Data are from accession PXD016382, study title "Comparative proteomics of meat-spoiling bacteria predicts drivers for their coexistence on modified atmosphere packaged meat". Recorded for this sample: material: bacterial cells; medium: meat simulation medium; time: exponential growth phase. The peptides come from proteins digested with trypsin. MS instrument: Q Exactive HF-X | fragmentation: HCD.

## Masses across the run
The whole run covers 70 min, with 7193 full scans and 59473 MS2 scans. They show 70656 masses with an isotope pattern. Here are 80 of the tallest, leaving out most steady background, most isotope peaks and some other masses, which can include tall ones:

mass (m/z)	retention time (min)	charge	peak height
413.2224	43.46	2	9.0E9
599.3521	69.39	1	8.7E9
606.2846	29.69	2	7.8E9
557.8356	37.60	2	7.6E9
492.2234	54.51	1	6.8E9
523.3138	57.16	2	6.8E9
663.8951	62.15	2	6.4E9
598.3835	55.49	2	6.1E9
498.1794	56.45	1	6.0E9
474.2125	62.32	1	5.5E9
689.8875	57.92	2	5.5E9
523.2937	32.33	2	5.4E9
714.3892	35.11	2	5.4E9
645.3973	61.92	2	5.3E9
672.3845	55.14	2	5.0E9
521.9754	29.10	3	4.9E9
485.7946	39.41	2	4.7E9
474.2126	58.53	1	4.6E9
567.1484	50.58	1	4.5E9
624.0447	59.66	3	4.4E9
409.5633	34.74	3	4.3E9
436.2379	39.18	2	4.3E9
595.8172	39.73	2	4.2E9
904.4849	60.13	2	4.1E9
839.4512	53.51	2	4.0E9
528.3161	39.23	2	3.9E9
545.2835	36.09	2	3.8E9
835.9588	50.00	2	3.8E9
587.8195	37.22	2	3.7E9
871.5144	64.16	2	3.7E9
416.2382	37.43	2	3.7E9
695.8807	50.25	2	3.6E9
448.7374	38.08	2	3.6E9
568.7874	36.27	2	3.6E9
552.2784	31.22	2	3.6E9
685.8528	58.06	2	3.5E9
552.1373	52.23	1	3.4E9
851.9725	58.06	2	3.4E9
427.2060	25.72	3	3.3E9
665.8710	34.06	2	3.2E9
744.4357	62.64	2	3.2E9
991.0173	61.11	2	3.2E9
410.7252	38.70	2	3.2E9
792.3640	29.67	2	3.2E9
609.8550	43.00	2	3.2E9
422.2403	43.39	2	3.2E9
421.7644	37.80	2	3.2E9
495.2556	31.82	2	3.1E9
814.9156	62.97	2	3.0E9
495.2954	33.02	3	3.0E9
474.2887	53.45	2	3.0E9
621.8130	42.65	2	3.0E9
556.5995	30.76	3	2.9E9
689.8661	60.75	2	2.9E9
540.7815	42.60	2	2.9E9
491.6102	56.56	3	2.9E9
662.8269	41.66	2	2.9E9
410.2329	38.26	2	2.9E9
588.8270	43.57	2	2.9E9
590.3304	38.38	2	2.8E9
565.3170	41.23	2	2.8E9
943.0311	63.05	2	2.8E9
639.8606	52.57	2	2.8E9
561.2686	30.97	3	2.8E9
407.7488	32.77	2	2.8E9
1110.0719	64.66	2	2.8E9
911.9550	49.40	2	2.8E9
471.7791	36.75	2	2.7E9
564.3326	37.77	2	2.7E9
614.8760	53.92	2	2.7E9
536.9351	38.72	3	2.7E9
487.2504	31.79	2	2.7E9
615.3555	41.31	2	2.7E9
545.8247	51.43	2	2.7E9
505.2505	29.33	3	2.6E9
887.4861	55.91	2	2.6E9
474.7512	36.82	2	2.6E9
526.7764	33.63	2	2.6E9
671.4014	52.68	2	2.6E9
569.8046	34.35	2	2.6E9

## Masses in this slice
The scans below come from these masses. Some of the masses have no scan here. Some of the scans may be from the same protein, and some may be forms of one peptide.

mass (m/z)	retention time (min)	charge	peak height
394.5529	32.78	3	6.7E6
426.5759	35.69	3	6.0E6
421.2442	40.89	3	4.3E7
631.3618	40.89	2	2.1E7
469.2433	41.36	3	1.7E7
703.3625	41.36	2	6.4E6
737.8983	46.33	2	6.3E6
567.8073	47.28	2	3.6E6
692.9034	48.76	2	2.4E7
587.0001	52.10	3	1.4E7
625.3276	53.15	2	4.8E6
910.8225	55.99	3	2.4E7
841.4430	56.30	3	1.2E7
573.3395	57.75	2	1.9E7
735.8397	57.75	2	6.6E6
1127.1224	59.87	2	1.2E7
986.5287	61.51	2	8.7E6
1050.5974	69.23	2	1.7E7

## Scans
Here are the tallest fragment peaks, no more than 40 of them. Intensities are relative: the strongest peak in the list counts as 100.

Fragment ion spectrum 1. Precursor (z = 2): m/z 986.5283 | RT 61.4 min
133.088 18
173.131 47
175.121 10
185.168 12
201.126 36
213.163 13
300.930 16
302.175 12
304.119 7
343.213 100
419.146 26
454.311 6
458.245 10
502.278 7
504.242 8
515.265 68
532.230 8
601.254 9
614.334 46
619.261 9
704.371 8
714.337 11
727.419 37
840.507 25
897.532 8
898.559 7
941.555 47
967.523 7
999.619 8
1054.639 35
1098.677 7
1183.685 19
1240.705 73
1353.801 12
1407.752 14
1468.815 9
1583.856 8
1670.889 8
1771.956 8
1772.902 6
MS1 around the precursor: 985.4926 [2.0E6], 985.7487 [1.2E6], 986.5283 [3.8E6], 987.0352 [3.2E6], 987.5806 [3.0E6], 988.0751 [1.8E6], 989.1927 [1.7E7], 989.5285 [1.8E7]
Interpreted peaks: 173.131 a2; 175.121 y1; 185.168 int LV-CO; 201.126 b2; 213.163 int LV; 302.175 b3; 304.119 int TSD; 343.213 y3; 419.146 int TSDD; 458.245 y4; 504.242 b5; 515.265 y5; 601.254 b6-H2O; 614.334 y6; 619.261 b6; 714.337 b7-H2O; 727.419 y7; 840.507 y8; 941.555 y9; 1054.639 y10; 1183.685 y11; 1240.705 y12; 1353.801 y13; 1468.815 y14; 1583.856 y15; 1670.889 y16
Top hit: TVTSDDLGELTLLVGDPAR, probability 99%
Source protein: Uridine phosphorylase (CKN69_06845, A0A2R8A3M2)

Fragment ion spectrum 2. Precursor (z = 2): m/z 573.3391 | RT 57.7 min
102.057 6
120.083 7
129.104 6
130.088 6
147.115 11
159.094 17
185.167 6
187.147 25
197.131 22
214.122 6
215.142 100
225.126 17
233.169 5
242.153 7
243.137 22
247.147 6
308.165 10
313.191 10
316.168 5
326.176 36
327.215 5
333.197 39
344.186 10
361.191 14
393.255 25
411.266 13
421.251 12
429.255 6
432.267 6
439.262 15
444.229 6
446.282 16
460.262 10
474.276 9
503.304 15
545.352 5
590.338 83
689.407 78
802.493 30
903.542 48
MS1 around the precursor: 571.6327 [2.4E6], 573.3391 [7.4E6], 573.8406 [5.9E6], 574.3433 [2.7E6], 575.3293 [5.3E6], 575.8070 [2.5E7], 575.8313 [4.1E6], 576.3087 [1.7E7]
Interpreted peaks: 102.057 a1; 129.104 y1-H2O; 130.088 y1-NH3; 147.115 y1; 159.094 imm. W; 215.142 a2; 225.126 b2-H2O; 243.137 b2; 316.168 y2-NH3; 326.176 b3-H2O; 333.197 y2; 344.186 b3; 429.255 y3-NH3; 439.262 b4-H2O; 444.229 int SGLW; 446.282 y3; 503.304 y4; 590.338 y5; 689.407 y6; 802.493 y7; 903.542 y8
Top hit: ELTLVSGLWK, probability 99%
Source protein: Uridine phosphorylase (CKN69_06845, A0A2R8A3M2)

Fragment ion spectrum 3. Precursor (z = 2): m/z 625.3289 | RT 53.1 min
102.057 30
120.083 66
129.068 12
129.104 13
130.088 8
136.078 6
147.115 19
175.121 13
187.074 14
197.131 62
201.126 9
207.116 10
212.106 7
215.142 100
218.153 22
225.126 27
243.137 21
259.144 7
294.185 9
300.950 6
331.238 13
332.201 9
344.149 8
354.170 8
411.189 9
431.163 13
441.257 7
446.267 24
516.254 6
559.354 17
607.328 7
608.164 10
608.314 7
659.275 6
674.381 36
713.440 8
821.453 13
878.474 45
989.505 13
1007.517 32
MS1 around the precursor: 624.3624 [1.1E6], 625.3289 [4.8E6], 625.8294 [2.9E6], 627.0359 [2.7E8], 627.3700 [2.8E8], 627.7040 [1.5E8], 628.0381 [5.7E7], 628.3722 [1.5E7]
Interpreted peaks: 102.057 a1; 120.083 imm. F; 129.104 y1-H2O; 130.088 y1-NH3; 147.115 y1; 187.074 int EG; 201.126 y2-NH3; 215.142 a2; 218.153 y2; 225.126 b2-H2O; 243.137 b2; 331.238 y3; 344.149 int DID; 354.170 b3-H2O; 411.189 b4-H2O; 446.267 y4; 559.354 y5; 674.381 y6; 821.453 y7; 878.474 y8; 989.505 y9-H2O; 1007.517 y9
Top hit: EIEGFDIDIAK, probability 99%
Source protein: Glutamine ABC transporter substrate-binding protein (CKN69_05355, A0A7Z8CYQ1)

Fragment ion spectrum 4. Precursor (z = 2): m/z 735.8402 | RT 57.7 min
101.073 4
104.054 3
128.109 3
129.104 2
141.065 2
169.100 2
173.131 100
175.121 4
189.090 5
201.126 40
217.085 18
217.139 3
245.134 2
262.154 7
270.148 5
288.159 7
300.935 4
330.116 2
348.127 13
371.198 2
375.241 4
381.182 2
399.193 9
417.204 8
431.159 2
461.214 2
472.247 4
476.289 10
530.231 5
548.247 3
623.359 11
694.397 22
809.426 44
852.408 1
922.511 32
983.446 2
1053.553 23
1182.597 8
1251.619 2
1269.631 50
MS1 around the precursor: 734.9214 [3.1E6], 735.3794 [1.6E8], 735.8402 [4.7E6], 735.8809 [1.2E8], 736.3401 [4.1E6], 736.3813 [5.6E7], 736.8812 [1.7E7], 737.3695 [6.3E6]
Interpreted peaks: 104.054 imm. M; 175.121 y1; 852.408 y6; 983.446 y7
Top hit: GDPAFMSFWQER, probability 40%
Source protein: Uridine phosphorylase (CKN69_06845, A0A2R8A3M2), if the peptide is right

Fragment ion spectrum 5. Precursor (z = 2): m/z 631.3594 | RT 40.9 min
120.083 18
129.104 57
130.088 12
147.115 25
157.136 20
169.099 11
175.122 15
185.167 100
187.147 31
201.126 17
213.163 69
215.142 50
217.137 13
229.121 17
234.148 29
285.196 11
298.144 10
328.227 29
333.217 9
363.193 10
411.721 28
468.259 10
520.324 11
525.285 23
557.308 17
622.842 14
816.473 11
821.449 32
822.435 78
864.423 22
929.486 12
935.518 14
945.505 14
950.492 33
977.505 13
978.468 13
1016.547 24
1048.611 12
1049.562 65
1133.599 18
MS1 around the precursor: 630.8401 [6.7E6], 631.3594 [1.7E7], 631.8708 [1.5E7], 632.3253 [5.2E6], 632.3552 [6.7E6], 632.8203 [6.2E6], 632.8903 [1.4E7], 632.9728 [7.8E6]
Interpreted peaks: 129.104 y1-H2O; 130.088 y1-NH3; 147.115 y1; 185.167 a2; 213.163 b2; 525.285 y9(2+); 821.449 y7; 950.492 y8; 1049.562 y9
Top hit: VIVEGINMMKK, probability 90%
Source protein: Large ribosomal subunit protein uL24 (rplX, A0A2R7ZTV3)

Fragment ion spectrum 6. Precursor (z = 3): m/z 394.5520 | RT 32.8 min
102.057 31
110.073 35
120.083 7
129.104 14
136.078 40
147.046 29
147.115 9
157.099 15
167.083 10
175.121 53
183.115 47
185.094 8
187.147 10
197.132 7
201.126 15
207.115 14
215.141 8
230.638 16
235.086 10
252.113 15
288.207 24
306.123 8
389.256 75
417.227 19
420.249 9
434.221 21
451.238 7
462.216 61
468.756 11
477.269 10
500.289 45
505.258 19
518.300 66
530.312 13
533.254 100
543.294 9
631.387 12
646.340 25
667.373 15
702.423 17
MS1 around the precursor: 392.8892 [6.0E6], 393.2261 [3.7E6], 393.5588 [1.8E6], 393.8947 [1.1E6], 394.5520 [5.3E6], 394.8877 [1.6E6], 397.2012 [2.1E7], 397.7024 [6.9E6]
Interpreted peaks: 102.057 a1; 110.073 imm. H; 175.121 y1; 187.147 int TI-CO; 197.132 int TI-H2O; 201.126 a2; 215.141 int TI; 252.113 int NH; 288.207 y2; 389.256 y3; 420.249 y7(2+); 451.238 int HALE; 462.216 b4-H2O; 468.756 y8-NH3(2+); 477.269 y8(2+); 500.289 y4-H2O; 518.300 y4; 533.254 b5-H2O; 631.387 y5; 646.340 b6-H2O; 702.423 y6
Top hit: EVNHALETIR, probability 99%
Source protein: Glutamine ABC transporter substrate-binding protein (CKN69_05355, A0A7Z8CYQ1)

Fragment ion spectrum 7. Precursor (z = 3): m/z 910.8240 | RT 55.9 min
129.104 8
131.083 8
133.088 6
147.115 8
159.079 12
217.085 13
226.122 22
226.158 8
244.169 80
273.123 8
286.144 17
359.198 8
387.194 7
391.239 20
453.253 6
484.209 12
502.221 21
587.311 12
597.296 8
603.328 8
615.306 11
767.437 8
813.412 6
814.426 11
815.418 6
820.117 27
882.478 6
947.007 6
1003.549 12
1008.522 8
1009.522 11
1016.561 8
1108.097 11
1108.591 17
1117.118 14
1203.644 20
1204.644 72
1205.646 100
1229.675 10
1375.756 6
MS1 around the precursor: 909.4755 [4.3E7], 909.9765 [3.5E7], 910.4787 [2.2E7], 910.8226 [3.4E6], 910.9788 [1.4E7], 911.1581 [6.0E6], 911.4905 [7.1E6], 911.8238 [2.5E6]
Interpreted peaks: 129.104 y1-H2O; 131.083 a2; 147.115 y1; 159.079 b2; 226.158 y2-H2O; 244.169 y2; 273.123 b3; 359.198 y3; 453.253 int PQGGI; 767.437 y14(2+); 820.117 y23(3+); 882.478 y16(2+); 947.007 y17(2+); 1003.549 y18(2+); 1016.561 y9; 1108.591 y21-NH3(2+); 1117.118 y21(2+); 1229.675 y23(2+)
Top hit: SANPQGGILETEAPIHVSNVMLIDPK, probability 90%
Source protein: Large ribosomal subunit protein uL24 (rplX, A0A2R7ZTV3)

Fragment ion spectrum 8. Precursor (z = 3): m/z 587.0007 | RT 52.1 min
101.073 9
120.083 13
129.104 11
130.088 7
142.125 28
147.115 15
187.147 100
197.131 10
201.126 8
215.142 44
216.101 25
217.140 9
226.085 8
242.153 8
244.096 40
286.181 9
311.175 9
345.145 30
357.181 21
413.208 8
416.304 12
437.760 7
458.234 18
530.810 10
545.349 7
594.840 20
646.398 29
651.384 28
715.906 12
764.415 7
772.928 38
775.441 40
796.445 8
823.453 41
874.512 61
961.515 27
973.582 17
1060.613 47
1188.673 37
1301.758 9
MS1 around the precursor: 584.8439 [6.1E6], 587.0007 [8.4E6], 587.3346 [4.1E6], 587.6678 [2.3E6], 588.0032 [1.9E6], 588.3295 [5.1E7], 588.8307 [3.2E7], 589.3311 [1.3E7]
Interpreted peaks: 101.073 imm. Q; 129.104 y1-H2O; 130.088 y1-NH3; 147.115 y1; 187.147 a2; 197.131 b2-H2O; 215.142 b2; 216.101 int TN; 226.085 int NE-H2O; 242.153 int IQ; 244.096 int NE; 286.181 int SVV; 311.175 b3-H2O; 345.145 int TNE; 357.181 int NEI; 416.304 y3; 437.760 y7(2+); 458.234 b4; 530.810 y9(2+); 545.349 y4; 594.840 y10(2+); 646.398 y5; 651.384 y11(2+); 715.906 y12(2+); 764.415 y13-NH3(2+); 772.928 y13(2+); 775.441 y6; 823.453 y14(2+); 874.512 y7; 973.582 y8; 1060.613 y9; 1188.673 y10; 1301.758 y11
Top hit: ITNEIQSVVETELRK, probability 99%
Source protein: DUF2187 domain-containing protein (MX635_10665, A0AAW8RB07)

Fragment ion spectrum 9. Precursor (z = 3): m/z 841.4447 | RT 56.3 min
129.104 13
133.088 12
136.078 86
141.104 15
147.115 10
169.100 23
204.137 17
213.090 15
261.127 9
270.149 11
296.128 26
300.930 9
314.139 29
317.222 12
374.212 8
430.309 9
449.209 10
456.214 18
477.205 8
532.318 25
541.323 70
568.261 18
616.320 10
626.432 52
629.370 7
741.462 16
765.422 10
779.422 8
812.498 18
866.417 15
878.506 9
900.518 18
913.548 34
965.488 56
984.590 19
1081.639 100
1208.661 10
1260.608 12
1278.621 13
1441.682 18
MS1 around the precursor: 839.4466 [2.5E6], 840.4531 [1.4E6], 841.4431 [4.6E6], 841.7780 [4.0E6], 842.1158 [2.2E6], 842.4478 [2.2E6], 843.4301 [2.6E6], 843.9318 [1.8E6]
Interpreted peaks: 129.104 y1-H2O; 136.078 imm. Y; 141.104 int PA-CO; 147.115 y1; 169.100 int PA; 204.137 y2; 213.090 int PD; 261.127 int YP; 270.149 int PAT; 296.128 int PDT-H2O; 314.139 int PDT; 317.222 y3; 430.309 y4; 456.214 int PATAD; 477.205 int PDTY; 532.318 y11-H2O(2+); 541.323 y11(2+); 616.320 b6; 626.432 y6; 741.462 y7; 779.422 y15(2+); 812.498 y8; 866.417 b8; 913.548 y9; 965.488 b9; 984.590 y10; 1081.639 y11; 1260.608 b12-H2O; 1278.621 b12; 1441.682 b13
Top hit: DKGMLASYVPDTYPATADPVLLGK, probability 99%
Source protein: Uridine phosphorylase (CKN69_06845, A0A2R8A3M2)

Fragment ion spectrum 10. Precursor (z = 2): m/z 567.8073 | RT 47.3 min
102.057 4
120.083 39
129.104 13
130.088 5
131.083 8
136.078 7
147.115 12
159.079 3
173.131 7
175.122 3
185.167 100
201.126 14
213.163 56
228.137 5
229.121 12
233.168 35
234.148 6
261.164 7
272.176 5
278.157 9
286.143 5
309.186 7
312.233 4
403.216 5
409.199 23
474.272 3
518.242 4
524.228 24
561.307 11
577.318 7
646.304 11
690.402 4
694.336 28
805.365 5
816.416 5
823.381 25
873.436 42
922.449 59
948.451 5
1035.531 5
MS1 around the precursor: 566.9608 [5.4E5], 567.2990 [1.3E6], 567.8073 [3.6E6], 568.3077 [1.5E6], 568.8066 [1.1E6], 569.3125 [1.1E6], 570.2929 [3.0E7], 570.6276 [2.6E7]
Against scan 5, the neutral mass is about 127.10 Da lighter. Recurring here: scan 5's b2 and y1. Shifted by that mass: that scan's y7 to 694.336 (y6 here), y8 to 823.381 (y7 here), y9 to 922.449 (y8 here).
Interpreted peaks: 102.057 imm. E; 129.104 y1-H2O; 130.088 y1-NH3; 147.115 y1; 185.167 a2; 201.126 int VE-CO; 213.163 b2; 229.121 int VE; 278.157 y2; 286.143 int VEG; 312.233 b3; 409.199 y3; 524.228 y4; 694.336 y6; 805.365 y7-H2O; 823.381 y7; 922.449 y8; 1035.531 y9
Top hit: VIVEGIN(+0.98)MMK, probability 99%
Source protein: Large ribosomal subunit protein uL24 (rplX, A0A2R7ZTV3)

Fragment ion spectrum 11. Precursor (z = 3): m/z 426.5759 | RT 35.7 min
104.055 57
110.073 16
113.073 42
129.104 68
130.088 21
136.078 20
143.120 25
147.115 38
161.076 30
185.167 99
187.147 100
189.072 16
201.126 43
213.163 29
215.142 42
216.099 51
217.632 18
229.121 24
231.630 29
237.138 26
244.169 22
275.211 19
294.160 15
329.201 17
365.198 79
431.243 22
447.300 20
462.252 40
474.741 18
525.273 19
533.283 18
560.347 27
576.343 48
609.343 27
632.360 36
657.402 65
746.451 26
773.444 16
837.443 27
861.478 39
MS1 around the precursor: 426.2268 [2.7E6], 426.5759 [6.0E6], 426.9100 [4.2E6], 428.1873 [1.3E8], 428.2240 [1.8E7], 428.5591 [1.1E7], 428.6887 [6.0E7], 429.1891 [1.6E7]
Relative to scan 5, the neutral mass is about 16.00 Da heavier. The peaks in common include scan 5's b2 and y1. Shifted by that mass, divided by the ion's charge: scan 5's y7 to 837.443, y9(2+) to 533.283.
Interpreted peaks: 104.055 imm. M; 129.104 y1-H2O; 130.088 y1-NH3; 147.115 y1; 185.167 a2; 213.163 b2; 275.211 y2; 474.741 y8-H2O(2+); 533.283 y9(2+); 773.444 y7-CH4SO; 837.443 y7
Top hit: VIVEGINM(+15.99)MKK, probability 60%; or VIVEGINMM(+15.99)KK, probability 30%
Source protein: Large ribosomal subunit protein uL24 (rplX, A0A2R7ZTV3)

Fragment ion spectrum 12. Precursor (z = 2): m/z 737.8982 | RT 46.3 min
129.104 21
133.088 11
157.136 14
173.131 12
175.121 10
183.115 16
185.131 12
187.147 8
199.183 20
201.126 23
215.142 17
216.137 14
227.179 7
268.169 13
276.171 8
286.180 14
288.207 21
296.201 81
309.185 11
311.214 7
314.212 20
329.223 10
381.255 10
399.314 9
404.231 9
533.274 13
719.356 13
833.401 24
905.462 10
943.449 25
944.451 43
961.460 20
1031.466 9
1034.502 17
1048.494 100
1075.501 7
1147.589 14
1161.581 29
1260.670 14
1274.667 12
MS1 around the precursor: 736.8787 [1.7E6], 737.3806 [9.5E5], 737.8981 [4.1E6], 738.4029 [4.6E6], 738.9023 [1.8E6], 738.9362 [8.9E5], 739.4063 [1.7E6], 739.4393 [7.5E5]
Interpreted peaks: 173.131 a2; 175.121 y1; 183.115 b2-H2O; 187.147 int TL-CO; 199.183 int LI-CO; 201.126 b2; 215.142 int TL; 227.179 int LI; 276.171 y2; 296.201 b3-H2O; 314.212 b3; 404.231 y3; 533.274 y4; 719.356 y5; 833.401 y6; 943.449 y7-H2O; 961.460 y7; 1031.466 y8-NH3; 1048.494 y8; 1161.581 y9; 1274.667 y10
Top hit: VTLISQNWEQTR, probability 99%
Source protein: Uridine phosphorylase (CKN69_06845, A0A2R8A3M2)
Further peaks fit a co-eluting peptide: SKLIENWTTDLR [z=2] - 216.137 b2; 288.207 y2; 329.223 b3; 905.462 y7; 1034.502 y8; 1147.589 y9; 1260.670 y10

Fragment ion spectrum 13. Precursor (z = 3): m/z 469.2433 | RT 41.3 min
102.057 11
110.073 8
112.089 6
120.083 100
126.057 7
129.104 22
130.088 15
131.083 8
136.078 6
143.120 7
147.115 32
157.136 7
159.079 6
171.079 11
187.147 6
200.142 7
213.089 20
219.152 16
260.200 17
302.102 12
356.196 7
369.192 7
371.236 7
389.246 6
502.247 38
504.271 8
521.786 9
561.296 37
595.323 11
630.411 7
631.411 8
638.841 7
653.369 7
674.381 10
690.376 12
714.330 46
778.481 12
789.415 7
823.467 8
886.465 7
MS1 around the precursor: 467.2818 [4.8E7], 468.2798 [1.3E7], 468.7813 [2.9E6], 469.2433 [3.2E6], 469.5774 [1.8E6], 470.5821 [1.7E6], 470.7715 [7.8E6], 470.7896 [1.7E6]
Interpreted peaks: 102.057 a1; 112.089 imm. R-NH3; 120.083 imm. F; 129.104 y1-H2O; 130.088 y1-NH3; 147.115 y1; 213.089 int PD; 260.200 y2; 302.102 int GDE; 369.192 int RPD; 371.236 y3-H2O; 389.246 y3; 502.247 b4-H2O; 504.271 y4; 521.786 y9(2+); 561.296 y5; 595.323 y10(2+); 638.841 y11(2+); 674.381 y6; 714.330 b6-H2O; 789.415 y7; 886.465 y8
Top hit: ESFRPDLGDEIK, probability 99%
Source protein: DUF2187 domain-containing protein (MX635_10665, A0AAW8RB07)

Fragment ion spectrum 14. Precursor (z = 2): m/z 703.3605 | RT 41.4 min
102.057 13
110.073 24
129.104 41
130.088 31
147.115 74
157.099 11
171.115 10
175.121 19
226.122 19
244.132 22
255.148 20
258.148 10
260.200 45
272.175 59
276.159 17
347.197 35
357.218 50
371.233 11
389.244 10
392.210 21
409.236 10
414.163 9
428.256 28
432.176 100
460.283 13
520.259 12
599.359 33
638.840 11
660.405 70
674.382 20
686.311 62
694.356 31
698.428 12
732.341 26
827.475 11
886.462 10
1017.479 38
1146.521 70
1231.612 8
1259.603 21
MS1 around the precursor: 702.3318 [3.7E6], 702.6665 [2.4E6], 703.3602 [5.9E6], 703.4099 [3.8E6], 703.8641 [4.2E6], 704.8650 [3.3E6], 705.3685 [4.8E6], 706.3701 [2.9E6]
The same neutral mass as scan 13, in a different charge state and at about the same time. The peaks in common include that scan's y1, y2, y3, y6, y8 and y11(2+).
Interpreted peaks: 102.057 a1; 129.104 y1-H2O; 130.088 y1-NH3; 147.115 y1; 260.200 y2; 371.233 y3-H2O; 389.244 y3; 520.259 b4; 638.840 y11(2+); 674.382 y6; 694.356 parent-H2O(2+); 732.341 b6; 886.462 y8; 1017.479 b9; 1146.521 b10; 1231.612 a11; 1259.603 b11
Top hit: ESFRPDLGDEIK, probability 99%
Source protein: DUF2187 domain-containing protein (MX635_10665, A0AAW8RB07)

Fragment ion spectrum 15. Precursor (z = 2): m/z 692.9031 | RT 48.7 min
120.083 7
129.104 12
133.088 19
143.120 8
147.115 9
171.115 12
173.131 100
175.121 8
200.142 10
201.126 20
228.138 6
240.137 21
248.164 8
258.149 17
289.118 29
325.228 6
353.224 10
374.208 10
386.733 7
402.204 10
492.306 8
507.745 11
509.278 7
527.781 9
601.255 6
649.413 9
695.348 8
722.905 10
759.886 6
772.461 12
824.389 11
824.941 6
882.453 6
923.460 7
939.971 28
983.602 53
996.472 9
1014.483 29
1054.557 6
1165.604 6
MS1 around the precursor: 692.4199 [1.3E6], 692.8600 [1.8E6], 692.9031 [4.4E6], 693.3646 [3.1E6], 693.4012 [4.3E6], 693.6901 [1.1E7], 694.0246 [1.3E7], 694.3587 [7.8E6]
Interpreted peaks: 129.104 y1-H2O; 147.115 y1; 289.118 b3; 374.208 a4; 402.204 b4; 492.306 y9(2+); 983.602 y9
Top hit: SSNLPAIQLTVNK, probability 90%
Source protein: GNAT family N-acetyltransferase (CKN69_04700, A0A7Z8G5W2)
Further peaks fit a co-eluting peptide: SIDDIQELNKVEADNFTK [z=3] - 201.126 b2; 248.164 y2; 509.278 y4; 695.348 y6; 824.389 y7; 923.460 y8; 1165.604 y10

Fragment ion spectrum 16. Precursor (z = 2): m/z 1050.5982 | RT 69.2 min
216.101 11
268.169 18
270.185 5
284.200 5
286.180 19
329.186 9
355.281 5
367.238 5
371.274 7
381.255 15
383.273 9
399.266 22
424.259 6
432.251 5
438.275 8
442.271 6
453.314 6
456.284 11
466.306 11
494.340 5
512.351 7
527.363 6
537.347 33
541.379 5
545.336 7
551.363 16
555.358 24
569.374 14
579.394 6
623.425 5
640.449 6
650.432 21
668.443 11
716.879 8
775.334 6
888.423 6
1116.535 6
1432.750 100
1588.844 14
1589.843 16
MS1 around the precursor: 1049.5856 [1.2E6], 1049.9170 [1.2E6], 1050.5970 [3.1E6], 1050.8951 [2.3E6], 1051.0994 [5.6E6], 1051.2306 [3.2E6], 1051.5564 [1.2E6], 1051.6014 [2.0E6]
Interpreted peaks: 268.169 b3-H2O; 270.185 int LGV; 284.200 int LLG; 286.180 b3; 367.238 int LGVP; 381.255 b4-H2O; 383.273 int LLGV; 399.266 b4; 432.251 y4; 494.340 b5-H2O; 512.351 b5; 541.379 a6; 545.336 y5; 551.363 b6-H2O; 569.374 b6; 640.449 a7; 650.432 b7-H2O; 668.443 b7; 716.879 y13(2+); 1432.750 y13; 1588.844 y15; 1589.843 y15 iso1
Top hit: IATLLGVPYEEANAIIDAVK, probability 90%
Source protein: DUF2187 domain-containing protein (MX635_10665, A0AAW8RB07)

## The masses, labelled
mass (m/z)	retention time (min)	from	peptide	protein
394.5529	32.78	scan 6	EVNHALETIR	Glutamine ABC transporter substrate-binding protein (A0A7Z8CYQ1)
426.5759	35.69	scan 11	VIVEGINM(+15.99)MKK (site uncertain)	rplX
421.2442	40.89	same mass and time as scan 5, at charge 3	VIVEGINMMKK	rplX
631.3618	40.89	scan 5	VIVEGINMMKK	rplX
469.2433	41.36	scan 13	ESFRPDLGDEIK	DUF2187 domain-containing protein (A0AAW8RB07)
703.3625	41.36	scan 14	ESFRPDLGDEIK	DUF2187 domain-containing protein (A0AAW8RB07)
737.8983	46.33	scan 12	VTLISQNWEQTR	Uridine phosphorylase (A0A2R8A3M2)
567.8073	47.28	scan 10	VIVEGIN(+0.98)MMK	rplX
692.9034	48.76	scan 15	SSNLPAIQLTVNK	GNAT family N-acetyltransferase (A0A7Z8G5W2)
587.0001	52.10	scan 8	ITNEIQSVVETELRK	DUF2187 domain-containing protein (A0AAW8RB07)
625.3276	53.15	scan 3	EIEGFDIDIAK	Glutamine ABC transporter substrate-binding protein (A0A7Z8CYQ1)
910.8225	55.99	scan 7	SANPQGGILETEAPIHVSNVMLIDPK	rplX
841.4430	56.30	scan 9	DKGMLASYVPDTYPATADPVLLGK	Uridine phosphorylase (A0A2R8A3M2)
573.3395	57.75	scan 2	ELTLVSGLWK	Uridine phosphorylase (A0A2R8A3M2)
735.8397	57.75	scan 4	GDPAFMSFWQER (only a guess)	Uridine phosphorylase (A0A2R8A3M2), if the peptide is right
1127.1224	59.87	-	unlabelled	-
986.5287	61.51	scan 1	TVTSDDLGELTLLVGDPAR	Uridine phosphorylase (A0A2R8A3M2)
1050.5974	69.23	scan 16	IATLLGVPYEEANAIIDAVK	DUF2187 domain-containing protein (A0AAW8RB07)

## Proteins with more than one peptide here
- Scans 1, 2, 9 and 12: 4 peptides of Uridine phosphorylase (CKN69_06845, A0A2R8A3M2). These scans cover residues 8-38, 45-54 and 112-135 of its 246 residues. Scan 4 may belong here too.
- Scans 3 and 6: 2 peptides of Glutamine ABC transporter substrate-binding protein (CKN69_05355, A0A7Z8CYQ1). These scans cover residues 61-71 and 238-247 of its 263 residues.
- Scans 5, 7, 10 and 11: 3 peptides of Large ribosomal subunit protein uL24 (rplX, A0A2R7ZTV3). These scans cover residues 33-43 and 49-74 of its 103 residues.
- Scans 8, 13, 14 and 16: 3 peptides of DUF2187 domain-containing protein (MX635_10665, A0AAW8RB07). These scans cover residues 5-19 and 26-57 of its 115 residues.